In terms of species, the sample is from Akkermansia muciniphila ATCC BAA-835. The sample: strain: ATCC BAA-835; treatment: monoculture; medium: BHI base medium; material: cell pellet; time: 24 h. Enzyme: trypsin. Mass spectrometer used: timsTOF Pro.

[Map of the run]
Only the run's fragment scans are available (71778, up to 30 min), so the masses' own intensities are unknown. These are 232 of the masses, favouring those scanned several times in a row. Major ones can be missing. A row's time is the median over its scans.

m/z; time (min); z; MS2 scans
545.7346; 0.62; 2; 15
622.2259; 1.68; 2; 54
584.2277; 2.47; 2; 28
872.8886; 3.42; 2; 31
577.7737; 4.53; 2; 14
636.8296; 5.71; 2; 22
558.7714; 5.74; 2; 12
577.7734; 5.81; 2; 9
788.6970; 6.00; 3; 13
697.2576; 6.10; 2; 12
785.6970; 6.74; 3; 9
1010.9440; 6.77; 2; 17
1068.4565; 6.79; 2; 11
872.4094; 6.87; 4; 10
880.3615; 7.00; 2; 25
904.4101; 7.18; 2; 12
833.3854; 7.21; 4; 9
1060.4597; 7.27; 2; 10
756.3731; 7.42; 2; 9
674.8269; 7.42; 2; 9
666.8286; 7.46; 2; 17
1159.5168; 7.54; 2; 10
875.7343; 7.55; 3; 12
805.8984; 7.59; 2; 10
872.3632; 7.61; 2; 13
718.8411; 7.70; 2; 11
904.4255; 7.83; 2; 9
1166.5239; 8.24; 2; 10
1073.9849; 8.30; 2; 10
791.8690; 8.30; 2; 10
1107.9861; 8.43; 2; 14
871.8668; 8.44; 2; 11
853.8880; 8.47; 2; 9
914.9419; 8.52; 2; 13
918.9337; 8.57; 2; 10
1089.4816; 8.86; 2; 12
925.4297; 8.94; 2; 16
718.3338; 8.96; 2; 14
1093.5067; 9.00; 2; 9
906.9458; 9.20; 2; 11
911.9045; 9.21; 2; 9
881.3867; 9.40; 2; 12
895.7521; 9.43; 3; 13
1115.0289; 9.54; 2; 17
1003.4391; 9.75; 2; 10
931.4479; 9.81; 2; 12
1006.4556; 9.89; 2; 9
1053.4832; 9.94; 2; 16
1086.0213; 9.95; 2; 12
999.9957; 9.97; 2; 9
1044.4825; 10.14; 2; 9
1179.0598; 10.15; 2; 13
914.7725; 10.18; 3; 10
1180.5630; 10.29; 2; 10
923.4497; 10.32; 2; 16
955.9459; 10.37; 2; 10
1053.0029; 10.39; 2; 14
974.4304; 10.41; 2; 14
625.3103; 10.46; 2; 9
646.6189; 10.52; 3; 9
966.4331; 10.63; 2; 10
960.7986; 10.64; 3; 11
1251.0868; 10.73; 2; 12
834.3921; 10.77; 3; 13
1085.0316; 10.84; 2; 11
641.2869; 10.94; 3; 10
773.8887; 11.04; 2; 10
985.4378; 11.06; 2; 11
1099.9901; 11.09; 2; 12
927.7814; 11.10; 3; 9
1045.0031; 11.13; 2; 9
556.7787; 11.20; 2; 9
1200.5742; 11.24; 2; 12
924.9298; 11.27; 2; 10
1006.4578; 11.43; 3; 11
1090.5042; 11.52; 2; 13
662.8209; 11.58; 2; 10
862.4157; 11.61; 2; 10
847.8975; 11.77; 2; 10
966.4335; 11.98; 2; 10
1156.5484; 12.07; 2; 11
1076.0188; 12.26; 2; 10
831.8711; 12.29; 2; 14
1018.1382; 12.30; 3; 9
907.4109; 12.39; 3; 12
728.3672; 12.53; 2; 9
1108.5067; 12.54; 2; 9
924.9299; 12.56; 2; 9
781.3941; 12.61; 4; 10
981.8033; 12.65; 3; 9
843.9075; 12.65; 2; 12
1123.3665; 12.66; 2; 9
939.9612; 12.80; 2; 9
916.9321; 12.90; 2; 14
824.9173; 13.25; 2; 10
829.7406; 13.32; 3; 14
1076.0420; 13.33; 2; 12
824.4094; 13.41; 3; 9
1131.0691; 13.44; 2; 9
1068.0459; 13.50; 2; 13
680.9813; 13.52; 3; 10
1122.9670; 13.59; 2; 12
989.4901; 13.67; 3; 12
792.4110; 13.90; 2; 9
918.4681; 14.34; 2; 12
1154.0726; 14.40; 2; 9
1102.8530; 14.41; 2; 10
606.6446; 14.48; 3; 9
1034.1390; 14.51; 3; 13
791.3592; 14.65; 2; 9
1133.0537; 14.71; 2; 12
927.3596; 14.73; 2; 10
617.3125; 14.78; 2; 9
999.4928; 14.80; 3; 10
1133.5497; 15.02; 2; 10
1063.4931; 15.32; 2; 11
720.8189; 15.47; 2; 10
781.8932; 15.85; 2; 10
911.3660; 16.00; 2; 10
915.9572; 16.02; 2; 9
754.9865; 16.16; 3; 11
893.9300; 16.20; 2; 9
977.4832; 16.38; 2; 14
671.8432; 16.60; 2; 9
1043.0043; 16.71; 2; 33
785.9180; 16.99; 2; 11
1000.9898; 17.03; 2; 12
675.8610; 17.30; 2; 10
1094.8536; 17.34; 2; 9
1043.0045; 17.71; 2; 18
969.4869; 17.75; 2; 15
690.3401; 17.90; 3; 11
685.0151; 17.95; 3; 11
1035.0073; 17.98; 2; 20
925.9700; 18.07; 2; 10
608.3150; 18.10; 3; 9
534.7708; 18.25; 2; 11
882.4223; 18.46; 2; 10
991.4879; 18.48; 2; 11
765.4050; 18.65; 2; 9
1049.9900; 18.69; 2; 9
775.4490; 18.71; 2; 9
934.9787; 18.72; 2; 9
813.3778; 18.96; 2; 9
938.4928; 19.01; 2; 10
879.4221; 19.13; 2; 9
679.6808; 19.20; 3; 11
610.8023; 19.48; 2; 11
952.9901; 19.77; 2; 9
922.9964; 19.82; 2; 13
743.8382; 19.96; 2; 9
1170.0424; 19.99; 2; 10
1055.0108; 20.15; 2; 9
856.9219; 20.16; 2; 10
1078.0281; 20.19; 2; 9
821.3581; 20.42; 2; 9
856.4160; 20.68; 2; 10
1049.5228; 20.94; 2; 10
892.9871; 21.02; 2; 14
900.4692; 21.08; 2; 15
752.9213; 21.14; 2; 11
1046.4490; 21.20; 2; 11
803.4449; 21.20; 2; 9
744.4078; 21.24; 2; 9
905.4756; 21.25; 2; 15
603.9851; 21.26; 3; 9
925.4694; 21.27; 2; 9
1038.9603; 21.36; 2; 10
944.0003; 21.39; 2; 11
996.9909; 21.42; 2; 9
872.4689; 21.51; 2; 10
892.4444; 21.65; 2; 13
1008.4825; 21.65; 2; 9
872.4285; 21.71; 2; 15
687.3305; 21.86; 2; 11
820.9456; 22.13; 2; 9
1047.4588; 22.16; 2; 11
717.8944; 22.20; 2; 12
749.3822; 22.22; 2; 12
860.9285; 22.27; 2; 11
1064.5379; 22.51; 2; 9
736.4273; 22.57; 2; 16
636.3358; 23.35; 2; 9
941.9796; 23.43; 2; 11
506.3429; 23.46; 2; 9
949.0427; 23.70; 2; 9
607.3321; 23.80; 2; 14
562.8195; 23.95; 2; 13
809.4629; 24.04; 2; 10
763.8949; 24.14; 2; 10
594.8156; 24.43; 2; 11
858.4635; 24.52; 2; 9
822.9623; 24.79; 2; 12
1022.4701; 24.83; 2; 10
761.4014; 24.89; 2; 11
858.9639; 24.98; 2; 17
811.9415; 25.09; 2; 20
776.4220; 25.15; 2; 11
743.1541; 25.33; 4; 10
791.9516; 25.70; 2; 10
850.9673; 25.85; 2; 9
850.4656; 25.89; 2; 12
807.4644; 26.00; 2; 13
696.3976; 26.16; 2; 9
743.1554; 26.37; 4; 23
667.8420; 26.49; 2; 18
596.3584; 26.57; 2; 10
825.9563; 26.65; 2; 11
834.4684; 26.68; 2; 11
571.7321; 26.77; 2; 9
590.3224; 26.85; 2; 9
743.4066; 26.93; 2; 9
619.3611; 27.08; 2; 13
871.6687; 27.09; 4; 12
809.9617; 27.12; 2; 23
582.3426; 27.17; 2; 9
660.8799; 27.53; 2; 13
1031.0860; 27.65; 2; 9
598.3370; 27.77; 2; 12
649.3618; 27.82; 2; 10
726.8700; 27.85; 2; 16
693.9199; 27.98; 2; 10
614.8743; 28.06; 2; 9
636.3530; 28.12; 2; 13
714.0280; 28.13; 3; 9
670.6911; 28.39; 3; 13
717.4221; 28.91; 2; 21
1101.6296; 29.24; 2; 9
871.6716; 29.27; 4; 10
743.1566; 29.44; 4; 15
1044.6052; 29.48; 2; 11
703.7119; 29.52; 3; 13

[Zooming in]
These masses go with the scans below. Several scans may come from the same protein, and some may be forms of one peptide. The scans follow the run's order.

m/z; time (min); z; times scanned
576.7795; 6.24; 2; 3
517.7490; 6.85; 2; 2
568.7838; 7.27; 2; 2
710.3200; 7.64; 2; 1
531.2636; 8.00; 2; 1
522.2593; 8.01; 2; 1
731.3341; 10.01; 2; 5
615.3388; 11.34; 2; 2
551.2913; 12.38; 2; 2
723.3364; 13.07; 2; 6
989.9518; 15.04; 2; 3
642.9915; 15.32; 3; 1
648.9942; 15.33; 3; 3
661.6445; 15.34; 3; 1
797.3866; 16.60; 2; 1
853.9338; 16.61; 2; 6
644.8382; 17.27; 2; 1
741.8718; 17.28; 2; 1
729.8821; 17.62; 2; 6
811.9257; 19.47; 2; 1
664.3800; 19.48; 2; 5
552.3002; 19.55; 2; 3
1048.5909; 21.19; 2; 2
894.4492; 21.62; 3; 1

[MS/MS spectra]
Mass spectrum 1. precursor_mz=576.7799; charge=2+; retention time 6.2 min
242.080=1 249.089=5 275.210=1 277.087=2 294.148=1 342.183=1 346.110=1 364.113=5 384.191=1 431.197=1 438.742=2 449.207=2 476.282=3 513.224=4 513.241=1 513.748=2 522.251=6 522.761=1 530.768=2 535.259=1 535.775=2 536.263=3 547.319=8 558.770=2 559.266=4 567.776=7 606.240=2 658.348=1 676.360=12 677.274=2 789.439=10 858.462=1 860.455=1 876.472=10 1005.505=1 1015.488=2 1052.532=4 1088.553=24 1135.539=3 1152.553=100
Interpreted peaks:
275.210 → y2 +KK
476.282 → y4 +SN
547.319 → y5 +A
676.360 → y6 +E
789.439 → y7 +L
876.472 → y8 +S
438.742 → y8++
1005.505 → y9 +E
277.087 → b2 +M(+15.99)E
364.113 → b3 +S
606.240 → b5 +LE
677.274 → b6 +A
658.348 → y6-H2O
858.462 → y8-H2O
346.110 → b3-H2O
249.089 → a2
567.776 → precursor-H2O++
1152.553 → precursor
Proposed sequence: M(+15.99)ESLEASNKK - 99%
Source protein: Uncharacterized protein (Amuc_1230, B2URH0)

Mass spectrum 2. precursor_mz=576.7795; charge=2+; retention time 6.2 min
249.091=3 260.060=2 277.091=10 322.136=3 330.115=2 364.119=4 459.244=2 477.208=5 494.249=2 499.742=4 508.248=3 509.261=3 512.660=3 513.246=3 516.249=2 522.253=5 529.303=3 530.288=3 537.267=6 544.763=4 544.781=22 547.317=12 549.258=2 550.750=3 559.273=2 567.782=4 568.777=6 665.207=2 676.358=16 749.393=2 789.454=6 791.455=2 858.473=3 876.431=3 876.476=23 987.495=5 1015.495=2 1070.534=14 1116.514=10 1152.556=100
Same precursor as scan 1 and at about the same time. Shared peaks include scan 1's b3, y5, y6, y7 and y8.
Interpreted peaks:
547.317 → y5
676.358 → y6 +E
789.454 → y7 +L
876.476 → y8 +S
364.119 → b3 +M(+15.99)ES
477.208 → b4 +L
529.303 → y5-H2O
530.288 → y5-NH3
858.473 → y8-H2O
987.495 → y9-H2O
494.249 → y9-H2O++
249.091 → a2
544.781 → precursor-CH4SO++
567.782 → precursor-H2O++
1152.556 → precursor
Proposed sequence: M(+15.99)ESLEASNKK - 90%
Source protein: Uncharacterized protein (Amuc_1230, B2URH0)

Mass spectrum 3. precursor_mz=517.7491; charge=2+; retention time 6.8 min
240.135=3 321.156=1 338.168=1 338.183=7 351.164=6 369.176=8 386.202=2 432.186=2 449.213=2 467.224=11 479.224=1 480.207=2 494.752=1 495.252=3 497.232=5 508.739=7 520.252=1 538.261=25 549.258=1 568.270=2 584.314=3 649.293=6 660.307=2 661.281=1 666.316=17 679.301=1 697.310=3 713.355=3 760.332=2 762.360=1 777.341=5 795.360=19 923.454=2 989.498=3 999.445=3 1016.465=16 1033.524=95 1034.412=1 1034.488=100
Interpreted peaks:
338.183 → y2 +YR
467.224 → y3 +E
538.261 → y4 +A
666.316 → y5 +Q
795.360 → y6 +E
923.454 → y7 +K
240.135 → b2 +(-17.03)-QK
369.176 → b3 +E
497.232 → b4 +Q
568.270 → b5 +A
697.310 → b6 +E
321.156 → y2-NH3
449.213 → y3-H2O
520.252 → y4-H2O
649.293 → y5-NH3
777.341 → y6-H2O
351.164 → b3-H2O
479.224 → b4-H2O
480.207 → b4-NH3
679.301 → b6-H2O
508.739 → precursor-H2O++
1034.488 → precursor
386.202 → internal-KEQ
Proposed sequence: (-17.03)-QKEQAEYR - 99%
Source protein: Uncharacterized protein (Amuc_1230, B2URH0)

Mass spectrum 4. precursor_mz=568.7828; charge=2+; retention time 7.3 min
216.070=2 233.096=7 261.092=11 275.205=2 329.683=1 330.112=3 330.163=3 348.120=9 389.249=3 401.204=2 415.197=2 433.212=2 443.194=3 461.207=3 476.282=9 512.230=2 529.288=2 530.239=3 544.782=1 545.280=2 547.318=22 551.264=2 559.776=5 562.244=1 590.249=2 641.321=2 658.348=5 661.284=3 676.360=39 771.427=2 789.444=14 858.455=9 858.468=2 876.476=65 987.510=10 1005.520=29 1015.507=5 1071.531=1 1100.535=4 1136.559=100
Against scan 2, this peptide measures about 15.99 Da lighter. Shared peaks include that scan's y5, y6, y7 and y8. Shifted by that mass: that scan's b3 to 348.120, b4 to 461.207.
Interpreted peaks:
275.205 → y2 +KK
389.249 → y3 +N
476.282 → y4 +S
547.318 → y5 +A
676.360 → y6 +E
789.444 → y7 +L
876.476 → y8 +S
1005.520 → y9 +E
261.092 → b2 +ME
348.120 → b3 +S
461.207 → b4 +L
590.249 → b5 +E
661.284 → b6 +A
658.348 → y6-H2O
771.427 → y7-H2O
858.468 → y8-H2O
987.510 → y9-H2O
330.112 → b3-H2O
443.194 → b4-H2O
233.096 → a2
433.212 → a4
559.776 → precursor-H2O++
1136.559 → precursor
330.163 → internal-ESL
401.204 → internal-SLEA
Proposed sequence: MESLEASNKK - 99%
Source protein: Uncharacterized protein (Amuc_1230, B2URH0)

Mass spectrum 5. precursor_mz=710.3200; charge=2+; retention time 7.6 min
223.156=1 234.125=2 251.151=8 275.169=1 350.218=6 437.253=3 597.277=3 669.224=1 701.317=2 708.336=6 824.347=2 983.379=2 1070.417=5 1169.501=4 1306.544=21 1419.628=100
Interpreted peaks:
275.169 → y3 +GAK
708.336 → y7
983.379 → y9 +C(+57.02)D
1070.417 → y10 +S
1169.501 → y11 +V
1306.544 → y12 +H
251.151 → b2 +IH
350.218 → b3 +V
437.253 → b4 +S
597.277 → b5 +C(+57.02)
223.156 → a2
701.317 → precursor-H2O++
1419.628 → precursor
Proposed sequence: IHVSC(+57.02)DC(+57.02)TTAGAK - 99%
Source protein: DUF1573 domain-containing protein (Amuc_0191, B2UM86)

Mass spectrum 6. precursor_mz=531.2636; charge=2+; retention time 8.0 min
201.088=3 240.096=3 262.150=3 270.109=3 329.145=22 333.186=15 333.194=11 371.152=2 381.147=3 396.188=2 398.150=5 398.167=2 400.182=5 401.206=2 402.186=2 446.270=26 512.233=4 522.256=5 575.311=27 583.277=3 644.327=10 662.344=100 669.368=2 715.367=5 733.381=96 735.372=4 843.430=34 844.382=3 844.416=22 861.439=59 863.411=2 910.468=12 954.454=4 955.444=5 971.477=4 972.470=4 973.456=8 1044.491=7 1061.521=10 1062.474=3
Interpreted peaks:
262.150 → y2 +SR
333.186 → y3 +A
446.270 → y4 +L
575.311 → y5 +E
662.344 → y6 +S
733.381 → y7 +A
861.439 → y8 +Q
201.088 → b2 +AE
329.145 → b3 +Q
400.182 → b4 +A
715.367 → y7-H2O
843.430 → y8-H2O
844.416 → y8-NH3
972.470 → y9-H2O
973.456 → y9-NH3
522.256 → precursor-H2O++
1061.521 → precursor
Proposed sequence: AEQASELASR - 99%
Source protein: Uncharacterized protein (Amuc_1230, B2URH0)

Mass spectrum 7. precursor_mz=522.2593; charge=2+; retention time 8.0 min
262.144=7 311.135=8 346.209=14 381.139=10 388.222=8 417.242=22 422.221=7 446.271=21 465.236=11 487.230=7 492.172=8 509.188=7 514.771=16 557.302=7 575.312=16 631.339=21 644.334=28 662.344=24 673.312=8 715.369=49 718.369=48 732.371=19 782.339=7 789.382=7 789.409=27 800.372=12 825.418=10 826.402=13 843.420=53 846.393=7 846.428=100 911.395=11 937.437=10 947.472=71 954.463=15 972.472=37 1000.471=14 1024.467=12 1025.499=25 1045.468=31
Compared with scan 6, this peptide measures about 18.01 Da lighter. Recurring here: that scan's y4 and y5. Shifted by that mass: that scan's y6 to 644.334, y7 to 715.369, y8 to 843.420.
Interpreted peaks:
446.271 → y4
575.312 → y5 +E
644.334 → y6 +S(-18.01)
715.369 → y7 +A
843.420 → y8 +Q
422.221 → y8++
972.472 → y9 +E
557.302 → y5-H2O
825.418 → y8-H2O
826.402 → y8-NH3
954.463 → y9-H2O
311.135 → b3-H2O
Proposed sequence: AEQAS(-18.01)ELASR - 80%; another sequence or form - 20%
Source protein: Uncharacterized protein (Amuc_1230, B2URH0), if the peptide is right

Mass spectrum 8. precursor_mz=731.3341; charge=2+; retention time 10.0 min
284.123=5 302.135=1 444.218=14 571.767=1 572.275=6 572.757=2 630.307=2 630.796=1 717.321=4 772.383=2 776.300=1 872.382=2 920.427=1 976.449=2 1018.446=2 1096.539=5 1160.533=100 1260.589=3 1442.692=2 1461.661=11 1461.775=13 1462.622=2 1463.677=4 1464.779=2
Interpreted peaks:
444.218 → y4
572.275 → y5 +Q
772.383 → y7 +SI
976.449 → y9 +GM(+15.99)
1160.533 → y11 +PS
630.307 → y12++ +V
302.135 → b3 +DSV
1018.446 → b10
1096.539 → y11-CH4SO
571.767 → y11-H2O++
284.123 → b3-H2O
872.382 → b9-H2O
1461.661 → precursor
Proposed sequence: DSVPSGM(+15.99)SIQPGDR - 90%
Source protein: Uncharacterized protein (Amuc_1230, B2URH0)

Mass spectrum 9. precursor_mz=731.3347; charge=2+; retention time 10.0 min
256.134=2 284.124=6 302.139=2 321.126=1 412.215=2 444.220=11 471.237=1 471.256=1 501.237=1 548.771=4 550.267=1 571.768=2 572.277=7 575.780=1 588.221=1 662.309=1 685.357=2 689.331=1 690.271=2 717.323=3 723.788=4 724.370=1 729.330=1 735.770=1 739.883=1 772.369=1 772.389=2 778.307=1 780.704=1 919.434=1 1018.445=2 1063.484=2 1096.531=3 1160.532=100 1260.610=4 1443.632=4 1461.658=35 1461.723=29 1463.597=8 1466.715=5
The same precursor as scan 8 and at about the same time. The peaks in common include that scan's b3, b10, y4, y5, y7 and y11.
Interpreted peaks:
444.220 → y4
572.277 → y5 +Q
685.357 → y6 +I
772.389 → y7 +S
919.434 → y8 +M(+15.99)
1063.484 → y10 +SG
1160.532 → y11 +P
302.139 → b3 +DSV
690.271 → b7
1018.445 → b10 +SIQ
1096.531 → y11-CH4SO
571.768 → y11-H2O++
284.124 → b3-H2O
1461.658 → precursor
Proposed sequence: DSVPSGM(+15.99)SIQPGDR - 99%
Source protein: Uncharacterized protein (Amuc_1230, B2URH0)

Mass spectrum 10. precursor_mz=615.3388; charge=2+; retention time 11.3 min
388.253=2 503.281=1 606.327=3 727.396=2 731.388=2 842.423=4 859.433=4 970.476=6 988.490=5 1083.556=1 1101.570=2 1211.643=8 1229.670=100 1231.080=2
Interpreted peaks:
388.253 → y3 +QIK
503.281 → y4 +D
731.388 → y6 +DI
988.490 → y8 +QE
1101.570 → y9 +L
727.396 → b6
842.423 → b7 +D
970.476 → b8 +Q
1083.556 → b9 +I
606.327 → precursor-H2O++
1229.670 → precursor
Proposed sequence: KLQEDIDQIK - 99%
Source protein: Uncharacterized protein (Amuc_1230, B2URH0)

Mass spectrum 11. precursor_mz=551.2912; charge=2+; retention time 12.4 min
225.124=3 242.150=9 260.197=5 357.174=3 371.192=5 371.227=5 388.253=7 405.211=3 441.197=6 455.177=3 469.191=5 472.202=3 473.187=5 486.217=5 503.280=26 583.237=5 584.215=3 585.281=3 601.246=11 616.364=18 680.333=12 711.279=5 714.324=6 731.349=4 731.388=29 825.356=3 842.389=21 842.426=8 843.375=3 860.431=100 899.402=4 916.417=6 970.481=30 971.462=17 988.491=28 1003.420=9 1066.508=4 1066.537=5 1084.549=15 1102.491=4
Against scan 10, this peptide measures about 128.10 Da lighter. Shared peaks include scan 10's y3, y4, y6 and y8. Moved by the same mass: that scan's b7 to 714.324 (b6 here), b8 to 842.389 (b7 here).
Interpreted peaks:
260.197 → y2 +IK
388.253 → y3 +Q
503.280 → y4 +D
616.364 → y5 +I
731.388 → y6 +D
860.431 → y7 +E
988.491 → y8 +Q
242.150 → b2 +LQ
371.192 → b3 +E
486.217 → b4 +D
714.324 → b6 +ID
842.389 → b7 +Q
371.227 → y3-NH3
842.426 → y7-H2O
970.481 → y8-H2O
971.462 → y8-NH3
225.124 → b2-NH3
469.191 → b4-NH3
825.356 → b7-NH3
357.174 → internal-IDQ
472.202 → internal-DIDQ
473.187 → internal-EDID
Proposed sequence: LQEDIDQIK - 99%
Source protein: Uncharacterized protein (Amuc_1230, B2URH0)

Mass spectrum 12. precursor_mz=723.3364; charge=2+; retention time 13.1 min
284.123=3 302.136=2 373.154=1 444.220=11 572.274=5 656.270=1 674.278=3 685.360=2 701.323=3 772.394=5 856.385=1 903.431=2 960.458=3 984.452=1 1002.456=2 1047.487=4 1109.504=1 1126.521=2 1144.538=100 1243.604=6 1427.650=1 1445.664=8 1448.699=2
Relative to scan 8, the neutral mass is about 16.00 Da lighter. Shared peaks include scan 8's b3, y4, y5 and y7. Shifted by that mass: that scan's b10 to 1002.456, y9 to 960.458, y11 to 1144.538.
Interpreted peaks:
444.220 → y4
572.274 → y5 +Q
685.360 → y6 +I
772.394 → y7 +S
903.431 → y8 +M
960.458 → y9 +G
1047.487 → y10 +S
1144.538 → y11 +P
1243.604 → y12 +V
302.136 → b3 +DSV
674.278 → b7
1002.456 → b10 +SIQ
1126.521 → y11-H2O
284.123 → b3-H2O
656.270 → b7-H2O
856.385 → b9-H2O
984.452 → b10-H2O
1445.664 → precursor
373.154 → internal-PSGM
Proposed sequence: DSVPSGMSIQPGDR - 99%
Source protein: Uncharacterized protein (Amuc_1230, B2URH0)

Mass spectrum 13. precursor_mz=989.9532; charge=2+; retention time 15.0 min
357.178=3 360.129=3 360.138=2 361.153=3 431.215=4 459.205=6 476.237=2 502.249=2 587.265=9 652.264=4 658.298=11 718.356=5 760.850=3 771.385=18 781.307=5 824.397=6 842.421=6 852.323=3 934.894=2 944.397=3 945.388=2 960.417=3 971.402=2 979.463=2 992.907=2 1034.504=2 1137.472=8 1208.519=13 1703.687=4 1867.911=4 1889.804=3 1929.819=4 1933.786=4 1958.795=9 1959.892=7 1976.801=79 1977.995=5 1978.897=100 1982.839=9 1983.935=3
Interpreted peaks: none
Proposed sequence: no reliable match

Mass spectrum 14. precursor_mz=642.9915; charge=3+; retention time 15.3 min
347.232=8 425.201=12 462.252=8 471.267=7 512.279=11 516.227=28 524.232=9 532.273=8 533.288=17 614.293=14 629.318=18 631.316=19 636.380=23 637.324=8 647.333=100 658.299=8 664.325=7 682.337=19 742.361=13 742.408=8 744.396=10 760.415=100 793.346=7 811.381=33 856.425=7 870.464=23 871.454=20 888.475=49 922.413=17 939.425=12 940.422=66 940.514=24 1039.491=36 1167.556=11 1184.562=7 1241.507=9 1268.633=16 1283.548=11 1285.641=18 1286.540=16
Interpreted peaks:
347.232 → y3 +LSK
462.252 → y4 +D
533.288 → y5 +A
647.333 → y6 +N
760.415 → y7 +L
888.475 → y8 +Q
425.201 → b4
682.337 → b6 +KE
811.381 → b7 +E
940.422 → b8 +E
1039.491 → b9 +V
1167.556 → b10 +Q
629.318 → y6-H2O
742.408 → y7-H2O
870.464 → y8-H2O
871.454 → y8-NH3
664.325 → b6-H2O
922.413 → b8-H2O
516.227 → internal-KEEE
Proposed sequence: (-18.01)-EAELKEEEVQLNADLSK - 65%; another sequence or form - 35%
Source protein: Uncharacterized protein (Amuc_1230, B2URH0), if the peptide is right

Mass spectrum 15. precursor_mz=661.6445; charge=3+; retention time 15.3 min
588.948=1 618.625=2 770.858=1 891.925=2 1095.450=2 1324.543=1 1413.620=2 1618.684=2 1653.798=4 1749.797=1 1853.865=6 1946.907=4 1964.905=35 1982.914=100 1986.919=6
Interpreted peaks:
770.858 → y13++
1653.798 → y14 +L
891.925 → y15++ +E
1853.865 → y16 +A
1095.450 → b9
1749.797 → b15
1618.684 → b14-H2O
1982.914 → precursor
Proposed sequence: EAELKEEEVQLNADLSK, carrying a calcium ion in place of two protons (+37.947 Da) at an undetermined site - 40%; another sequence or form - 60%
Source protein: Uncharacterized protein (Amuc_1230, B2URH0), if the peptide is right

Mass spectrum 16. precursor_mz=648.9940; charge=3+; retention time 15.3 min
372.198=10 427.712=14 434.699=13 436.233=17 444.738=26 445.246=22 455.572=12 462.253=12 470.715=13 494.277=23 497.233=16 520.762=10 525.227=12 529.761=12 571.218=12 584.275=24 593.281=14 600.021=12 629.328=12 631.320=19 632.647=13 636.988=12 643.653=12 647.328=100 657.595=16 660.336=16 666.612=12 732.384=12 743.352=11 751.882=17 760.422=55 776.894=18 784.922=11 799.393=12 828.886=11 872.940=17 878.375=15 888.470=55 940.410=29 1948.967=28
Interpreted peaks:
462.253 → y4
647.328 → y6 +NA
760.422 → y7 +L
888.470 → y8 +Q
444.738 → y8++
494.277 → y9++ +V
751.882 → y13++
872.940 → y15++ +EL
593.281 → b10++
629.328 → y6-H2O
372.198 → y7-NH3++
940.410 → b8-H2O
470.715 → b8-H2O++
584.275 → b10-H2O++
Proposed sequence: EAELKEEEVQLNADLSK - 90%
Source protein: Uncharacterized protein (Amuc_1230, B2URH0)

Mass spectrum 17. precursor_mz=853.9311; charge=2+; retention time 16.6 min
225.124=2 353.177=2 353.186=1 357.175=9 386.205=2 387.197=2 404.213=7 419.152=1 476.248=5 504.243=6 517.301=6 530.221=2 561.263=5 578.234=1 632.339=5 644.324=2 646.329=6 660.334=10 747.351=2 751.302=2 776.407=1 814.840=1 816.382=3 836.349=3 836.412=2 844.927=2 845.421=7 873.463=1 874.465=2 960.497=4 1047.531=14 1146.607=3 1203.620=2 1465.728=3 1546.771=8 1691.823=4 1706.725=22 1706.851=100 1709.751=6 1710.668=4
Interpreted peaks:
404.213 → y3 +QEK
517.301 → y4 +I
646.329 → y5 +E
873.463 → y7 +VQ
960.497 → y8 +S
1047.531 → y9 +S
1146.607 → y10 +V
1203.620 → y11 +G
1465.728 → y13 +DF
357.175 → b3 +LQD
504.243 → b4 +F
561.263 → b5 +G
660.334 → b6 +V
386.205 → y3-H2O
225.124 → b2-NH3
816.382 → b8-H2O
476.248 → a4
632.339 → a6
844.927 → precursor-H2O++
845.421 → precursor-NH3++
1706.851 → precursor
Proposed sequence: LQDFGVSSVQEIQEK - 99%
Source protein: Uncharacterized protein (Amuc_1230, B2URH0)

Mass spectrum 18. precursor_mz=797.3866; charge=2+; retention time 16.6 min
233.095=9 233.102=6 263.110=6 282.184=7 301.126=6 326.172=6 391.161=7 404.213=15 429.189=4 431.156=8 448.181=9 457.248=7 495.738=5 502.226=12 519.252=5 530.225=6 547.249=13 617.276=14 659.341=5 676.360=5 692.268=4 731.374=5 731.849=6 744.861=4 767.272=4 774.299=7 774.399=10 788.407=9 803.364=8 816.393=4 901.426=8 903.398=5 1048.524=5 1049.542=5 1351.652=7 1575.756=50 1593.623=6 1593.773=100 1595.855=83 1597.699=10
Relative to scan 17, the neutral mass is about 113.09 Da lighter. Recurring here: that scan's y3. Shifted by that mass: scan 17's b4 to 391.161 (b3 here), b5 to 448.181 (b4 here), b6 to 547.249 (b5 here).
Interpreted peaks:
404.213 → y3 +QEK
774.399 → y6 +QEI
391.161 → b3 +QDF
448.181 → b4 +G
547.249 → b5 +V
431.156 → b4-NH3
530.225 → b5-NH3
519.252 → a5
1593.773 → precursor
Proposed sequence: QDFGVSSVQEIQEK - 85%; another sequence or form - 15%
Source protein: Uncharacterized protein (Amuc_1230, B2URH0)

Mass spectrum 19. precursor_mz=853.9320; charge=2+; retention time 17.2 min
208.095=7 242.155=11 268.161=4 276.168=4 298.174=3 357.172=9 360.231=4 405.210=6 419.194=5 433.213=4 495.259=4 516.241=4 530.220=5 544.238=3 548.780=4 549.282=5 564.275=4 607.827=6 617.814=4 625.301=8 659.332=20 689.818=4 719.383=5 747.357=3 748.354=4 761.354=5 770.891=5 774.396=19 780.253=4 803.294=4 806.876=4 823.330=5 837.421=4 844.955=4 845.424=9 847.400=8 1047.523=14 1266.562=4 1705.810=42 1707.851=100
Interpreted peaks:
774.396 → y6
1047.523 → y9 +SSV
242.155 → b2 +LQ
357.172 → b3 +D
747.357 → b7
544.238 → b5-NH3
845.424 → precursor-NH3++
Proposed sequence: LQDFGVSSVQEIQEK - 90%
Source protein: Uncharacterized protein (Amuc_1230, B2URH0)

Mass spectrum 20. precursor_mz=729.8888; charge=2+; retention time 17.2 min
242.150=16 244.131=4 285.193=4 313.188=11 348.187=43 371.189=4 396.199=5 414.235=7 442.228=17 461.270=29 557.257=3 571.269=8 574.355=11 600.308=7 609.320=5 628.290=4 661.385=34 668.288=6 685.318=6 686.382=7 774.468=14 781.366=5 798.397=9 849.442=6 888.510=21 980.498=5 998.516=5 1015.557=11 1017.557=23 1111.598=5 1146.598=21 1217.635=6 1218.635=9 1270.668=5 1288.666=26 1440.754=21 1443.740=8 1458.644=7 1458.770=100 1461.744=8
Interpreted peaks:
348.187 → y3 +SNK
461.270 → y4 +I
574.355 → y5 +L
661.385 → y6 +S
774.468 → y7 +L
888.510 → y8 +N
1017.557 → y9 +E
1146.598 → y10 +E
1217.635 → y11 +A
609.320 → y11++
1288.666 → y12 +A
242.150 → b3 +GLA
313.188 → b4 +A
442.228 → b5 +E
571.269 → b6 +E
685.318 → b7 +N
798.397 → b8 +L
998.516 → b10 +SL
1111.598 → b11 +I
244.131 → y2-NH3
600.308 → y11-H2O++
1270.668 → y12-H2O
668.288 → b7-NH3
781.366 → b8-NH3
980.498 → b10-H2O
285.193 → a4
414.235 → a5
1458.770 → precursor
1218.635 → y11 M+1
Proposed sequence: GLAAEENLSLISNK - 99%
Source protein: Uncharacterized protein (Amuc_1230, B2URH0)

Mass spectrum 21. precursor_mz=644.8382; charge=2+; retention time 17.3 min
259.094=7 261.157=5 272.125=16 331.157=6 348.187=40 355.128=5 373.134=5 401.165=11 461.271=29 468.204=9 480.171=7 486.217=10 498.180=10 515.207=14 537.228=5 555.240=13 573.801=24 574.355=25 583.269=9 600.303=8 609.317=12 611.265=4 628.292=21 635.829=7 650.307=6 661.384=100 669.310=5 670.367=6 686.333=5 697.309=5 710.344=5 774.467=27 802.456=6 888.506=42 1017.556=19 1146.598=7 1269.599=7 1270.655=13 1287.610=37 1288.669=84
Relative to scan 20, the neutral mass is about 170.10 Da lighter. The peaks in common include that scan's y4, y5, y6, y7, y8, y9, y10 and y11++. Shifted by that mass: that scan's b5 to 272.125 (b3 here), b6 to 401.165 (b4 here), b7 to 515.207 (b5 here), b8 to 628.292 (b6 here).
Interpreted peaks:
261.157 → y2 +NK
348.187 → y3 +S
461.271 → y4 +I
574.355 → y5 +L
661.384 → y6 +S
774.467 → y7 +L
888.506 → y8 +N
1017.556 → y9 +E
1146.598 → y10 +E
573.801 → y10++
609.317 → y11++ +A
272.125 → b3 +AAE
401.165 → b4 +E
515.207 → b5 +N
628.292 → b6 +L
331.157 → y3-NH3
498.180 → b5-NH3
611.265 → b6-NH3
697.309 → b7-H2O
635.829 → precursor-H2O++
1288.669 → precursor
259.094 → internal-EE
373.134 → internal-EEN
486.217 → internal-EENL
Proposed sequence: AAEENLSLISNK - 99%
Source protein: Uncharacterized protein (Amuc_1230, B2URH0)

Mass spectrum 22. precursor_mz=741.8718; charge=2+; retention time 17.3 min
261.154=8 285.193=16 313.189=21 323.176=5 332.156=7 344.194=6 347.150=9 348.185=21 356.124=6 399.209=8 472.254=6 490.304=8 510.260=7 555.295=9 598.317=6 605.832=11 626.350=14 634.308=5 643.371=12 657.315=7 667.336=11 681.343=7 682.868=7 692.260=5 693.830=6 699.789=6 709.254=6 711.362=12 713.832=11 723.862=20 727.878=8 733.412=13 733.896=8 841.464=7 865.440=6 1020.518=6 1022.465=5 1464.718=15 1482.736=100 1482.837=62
Interpreted peaks:
261.154 → y2 +NK
348.185 → y3 +S
313.189 → b4
1022.465 → b10
643.371 → y6-H2O
692.260 → b7-NH3
285.193 → a4
1482.736 → precursor
Proposed sequence: GLAAEENLSLISNK with an aluminium ion in place of three protons (+23.958 Da) (unlocalised) - 40%; another sequence or form - 60%
Source protein: Uncharacterized protein (Amuc_1230, B2URH0), if the peptide is right

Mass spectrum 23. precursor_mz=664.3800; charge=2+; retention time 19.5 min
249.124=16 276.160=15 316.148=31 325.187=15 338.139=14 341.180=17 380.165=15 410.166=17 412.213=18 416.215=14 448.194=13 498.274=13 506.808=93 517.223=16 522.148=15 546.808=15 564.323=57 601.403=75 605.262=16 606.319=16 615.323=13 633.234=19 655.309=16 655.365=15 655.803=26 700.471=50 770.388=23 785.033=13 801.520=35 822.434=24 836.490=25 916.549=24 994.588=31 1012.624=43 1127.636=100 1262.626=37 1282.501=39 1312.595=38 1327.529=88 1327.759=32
Interpreted peaks:
601.403 → y5
700.471 → y6 +V
801.520 → y7 +T
1012.624 → y9 +PN
506.808 → y9++
1127.636 → y10 +D
564.323 → y10++
316.148 → b3 +SID
994.588 → y9-H2O
822.434 → b8-H2O
655.365 → precursor-H2O++
1327.759 → precursor
Proposed sequence: SIDPNTVLLVTR - 90%
Source protein: Uncharacterized protein (Amuc_1230, B2URH0)

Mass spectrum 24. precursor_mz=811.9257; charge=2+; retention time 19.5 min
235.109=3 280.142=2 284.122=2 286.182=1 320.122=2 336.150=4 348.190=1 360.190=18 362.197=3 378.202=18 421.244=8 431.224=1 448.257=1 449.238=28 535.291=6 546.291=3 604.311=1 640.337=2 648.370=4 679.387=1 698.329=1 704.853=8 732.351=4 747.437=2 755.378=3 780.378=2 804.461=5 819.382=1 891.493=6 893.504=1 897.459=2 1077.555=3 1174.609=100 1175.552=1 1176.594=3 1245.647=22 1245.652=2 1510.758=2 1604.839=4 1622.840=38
Interpreted peaks:
448.257 → y4
535.291 → y5 +S
648.370 → y6 +I
747.437 → y7 +V
804.461 → y8 +G
891.493 → y9 +S
1077.555 → y11 +GE
1174.609 → y12 +P
1245.652 → y13 +A
704.853 → y14++ +Y
755.378 → y15++ +T
378.202 → b3 +LTY
449.238 → b4 +A
546.291 → b5 +P
732.351 → b7 +GE
819.382 → b8 +S
360.190 → b3-H2O
431.224 → b4-H2O
421.244 → a4
1622.840 → precursor
284.122 → internal-PGE
Proposed sequence: LTYAPGESGVISAVMK - 99%
Source protein: DUF1573 domain-containing protein (Amuc_0191, B2UM86)

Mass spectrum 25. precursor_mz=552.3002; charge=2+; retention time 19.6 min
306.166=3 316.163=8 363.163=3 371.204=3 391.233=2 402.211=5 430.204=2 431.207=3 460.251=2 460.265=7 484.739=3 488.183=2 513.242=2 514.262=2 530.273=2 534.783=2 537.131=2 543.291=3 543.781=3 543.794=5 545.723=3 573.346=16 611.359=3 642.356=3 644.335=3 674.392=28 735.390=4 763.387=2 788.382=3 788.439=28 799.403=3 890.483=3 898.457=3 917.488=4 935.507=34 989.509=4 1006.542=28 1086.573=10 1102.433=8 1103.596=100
Interpreted peaks:
460.265 → y3 +WVR
573.346 → y4 +I
674.392 → y5 +T
788.439 → y6 +N
935.507 → y7 +F
1006.542 → y8 +A
316.163 → b3 +PAF
430.204 → b4 +N
644.335 → b6 +TI
917.488 → y7-H2O
989.509 → y8-NH3
513.242 → b5-H2O
402.211 → a4
543.291 → precursor-H2O++
543.794 → precursor-NH3++
1103.596 → precursor
363.163 → internal-FNT
Proposed sequence: PAFNTIWVR - 99%
Source protein: DUF1573 domain-containing protein (Amuc_0191, B2UM86)

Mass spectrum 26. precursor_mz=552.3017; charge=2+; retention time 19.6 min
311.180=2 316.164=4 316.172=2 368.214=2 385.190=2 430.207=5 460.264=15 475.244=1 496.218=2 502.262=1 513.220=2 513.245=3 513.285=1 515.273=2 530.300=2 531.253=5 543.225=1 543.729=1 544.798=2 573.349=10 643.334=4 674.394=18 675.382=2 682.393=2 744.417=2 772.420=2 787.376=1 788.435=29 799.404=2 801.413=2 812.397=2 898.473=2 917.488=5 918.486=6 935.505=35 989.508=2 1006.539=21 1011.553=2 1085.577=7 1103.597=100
The same precursor as scan 25 and at about the same time. The peaks in common include that scan's b3, b4, y3, y4, y5, y6, y7 and y8.
Interpreted peaks:
460.264 → y3 +WVR
573.349 → y4 +I
674.394 → y5 +T
788.435 → y6 +N
935.505 → y7 +F
1006.539 → y8 +A
316.164 → b3 +PAF
430.207 → b4 +N
531.253 → b5 +T
917.488 → y7-H2O
918.486 → y7-NH3
989.508 → y8-NH3
513.245 → b5-H2O
812.397 → b7-H2O
1103.597 → precursor
Proposed sequence: PAFNTIWVR - 99%
Source protein: DUF1573 domain-containing protein (Amuc_0191, B2UM86)

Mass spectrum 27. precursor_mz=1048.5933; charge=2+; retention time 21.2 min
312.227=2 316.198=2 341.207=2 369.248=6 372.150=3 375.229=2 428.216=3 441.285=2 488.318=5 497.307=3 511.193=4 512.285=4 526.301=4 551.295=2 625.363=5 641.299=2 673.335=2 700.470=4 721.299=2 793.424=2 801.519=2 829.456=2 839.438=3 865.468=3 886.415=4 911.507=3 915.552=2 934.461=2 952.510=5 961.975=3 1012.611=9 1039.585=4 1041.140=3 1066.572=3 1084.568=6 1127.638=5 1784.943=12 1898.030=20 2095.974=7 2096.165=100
Against scan 23, this peptide measures about 768.43 Da heavier. Shared peaks include scan 23's y6, y7, y9 and y10. Shifted by that mass: that scan's b3 to 1084.568 (b12 here).
Interpreted peaks:
488.318 → y4
700.470 → y6 +VL
801.519 → y7 +T
915.552 → y8 +N
1012.611 → y9 +P
1127.638 → y10 +D
1784.943 → y18
1898.030 → y19 +I
312.227 → b3 +VVI
369.248 → b4 +G
497.307 → b6 +AG
625.363 → b7 +Q
1084.568 → b12
952.510 → b11-NH3
1039.585 → precursor-H2O++
2096.165 → precursor
Proposed sequence: VVIGAGQGSSIDPNTVLLVTR - 90%
Source protein: Uncharacterized protein (Amuc_1230, B2URH0)

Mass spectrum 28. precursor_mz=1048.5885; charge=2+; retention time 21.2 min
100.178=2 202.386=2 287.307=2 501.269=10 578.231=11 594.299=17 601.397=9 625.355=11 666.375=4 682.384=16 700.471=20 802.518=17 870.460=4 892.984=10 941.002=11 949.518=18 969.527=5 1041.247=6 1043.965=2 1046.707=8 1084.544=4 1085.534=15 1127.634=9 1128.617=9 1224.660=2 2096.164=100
Same precursor as scan 27 and at about the same time. Shared peaks include that scan's b7, b12, y6 and y10.
Interpreted peaks:
601.397 → y5
700.471 → y6 +V
1127.634 → y10
892.984 → y18++
949.518 → y19++ +I
625.355 → b7
682.384 → b8 +G
969.527 → b11 +SSI
1084.544 → b12 +D
941.002 → y19-NH3++
2096.164 → precursor
Proposed sequence: VVIGAGQGSSIDPNTVLLVTR - 90%
Source protein: Uncharacterized protein (Amuc_1230, B2URH0)

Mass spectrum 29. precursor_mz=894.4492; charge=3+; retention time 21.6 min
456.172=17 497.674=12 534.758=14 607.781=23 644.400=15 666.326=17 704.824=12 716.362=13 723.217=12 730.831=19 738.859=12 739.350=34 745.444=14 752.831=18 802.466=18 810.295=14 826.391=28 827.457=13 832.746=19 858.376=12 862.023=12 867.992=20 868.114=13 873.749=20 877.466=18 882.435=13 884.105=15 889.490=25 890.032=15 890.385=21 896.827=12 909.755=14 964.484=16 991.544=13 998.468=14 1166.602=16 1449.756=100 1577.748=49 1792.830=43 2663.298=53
Interpreted peaks:
644.400 → y6
745.444 → y7 +T
802.466 → y8 +G
889.490 → y9 +S
1449.756 → y14
826.391 → b8
998.468 → b10 +TA
1577.748 → b15
1792.830 → b17 +NT
456.172 → internal-PDQD
Proposed sequence: VAPDQDSITASFPFTNTSGTPVTISK - 90%
Source protein: DUF1573 domain-containing protein (Amuc_0191, B2UM86)

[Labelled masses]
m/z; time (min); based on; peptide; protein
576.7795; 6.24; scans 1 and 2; M(+15.99)ESLEASNKK; Uncharacterized protein (B2URH0)
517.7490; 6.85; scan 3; (-17.03)-QKEQAEYR; Uncharacterized protein (B2URH0)
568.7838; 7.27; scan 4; MESLEASNKK; Uncharacterized protein (B2URH0)
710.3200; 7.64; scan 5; IHVSC(+57.02)DC(+57.02)TTAGAK; DUF1573 domain-containing protein (B2UM86)
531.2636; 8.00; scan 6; AEQASELASR; Uncharacterized protein (B2URH0)
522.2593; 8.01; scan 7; AEQAS(-18.01)ELASR (uncertain); Uncharacterized protein (B2URH0), if the peptide is right
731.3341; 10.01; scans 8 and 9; DSVPSGM(+15.99)SIQPGDR; Uncharacterized protein (B2URH0)
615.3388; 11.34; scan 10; KLQEDIDQIK; Uncharacterized protein (B2URH0)
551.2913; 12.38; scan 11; LQEDIDQIK; Uncharacterized protein (B2URH0)
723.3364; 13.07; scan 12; DSVPSGMSIQPGDR; Uncharacterized protein (B2URH0)
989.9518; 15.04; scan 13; unknown; -
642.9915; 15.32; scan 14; (-18.01)-EAELKEEEVQLNADLSK (uncertain); Uncharacterized protein (B2URH0), if the peptide is right
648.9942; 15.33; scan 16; EAELKEEEVQLNADLSK; Uncharacterized protein (B2URH0)
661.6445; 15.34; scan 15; EAELKEEEVQLNADLSK, carrying a calcium ion in place of two protons (+37.947 Da) at an undetermined site (only a guess); Uncharacterized protein (B2URH0), if the peptide is right
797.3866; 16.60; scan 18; QDFGVSSVQEIQEK; Uncharacterized protein (B2URH0)
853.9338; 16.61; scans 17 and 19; LQDFGVSSVQEIQEK; Uncharacterized protein (B2URH0)
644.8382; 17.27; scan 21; AAEENLSLISNK; Uncharacterized protein (B2URH0)
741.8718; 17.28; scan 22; GLAAEENLSLISNK and an aluminium ion in place of three protons (+23.958 Da), position not fixed by the fragments (only a guess); Uncharacterized protein (B2URH0), if the peptide is right
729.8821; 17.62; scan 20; GLAAEENLSLISNK; Uncharacterized protein (B2URH0)
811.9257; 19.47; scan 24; LTYAPGESGVISAVMK; DUF1573 domain-containing protein (B2UM86)
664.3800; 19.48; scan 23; SIDPNTVLLVTR; Uncharacterized protein (B2URH0)
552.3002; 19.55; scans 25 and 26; PAFNTIWVR; DUF1573 domain-containing protein (B2UM86)
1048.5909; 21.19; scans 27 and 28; VVIGAGQGSSIDPNTVLLVTR; Uncharacterized protein (B2URH0)
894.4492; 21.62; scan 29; VAPDQDSITASFPFTNTSGTPVTISK; DUF1573 domain-containing protein (B2UM86)

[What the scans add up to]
- Scans 1, 2, 3, 4, 6, 8, 9, 10, 11, 12, 16, 17, 18, 19, 20, 21, 23, 27 and 28: 13 peptides of Uncharacterized protein (Amuc_1230, B2URH0). These scans cover residues 64-77, 91-107, 119-152, 163-180, 202-222 and 247-260 of its 271 residues. Scans 7, 14, 15 and 22 may belong here too.
- Scans 5, 24, 25, 26 and 29: 4 peptides of DUF1573 domain-containing protein (Amuc_0191, B2UM86). These scans cover residues 35-73, 77-92 and 192-200 of its 220 residues.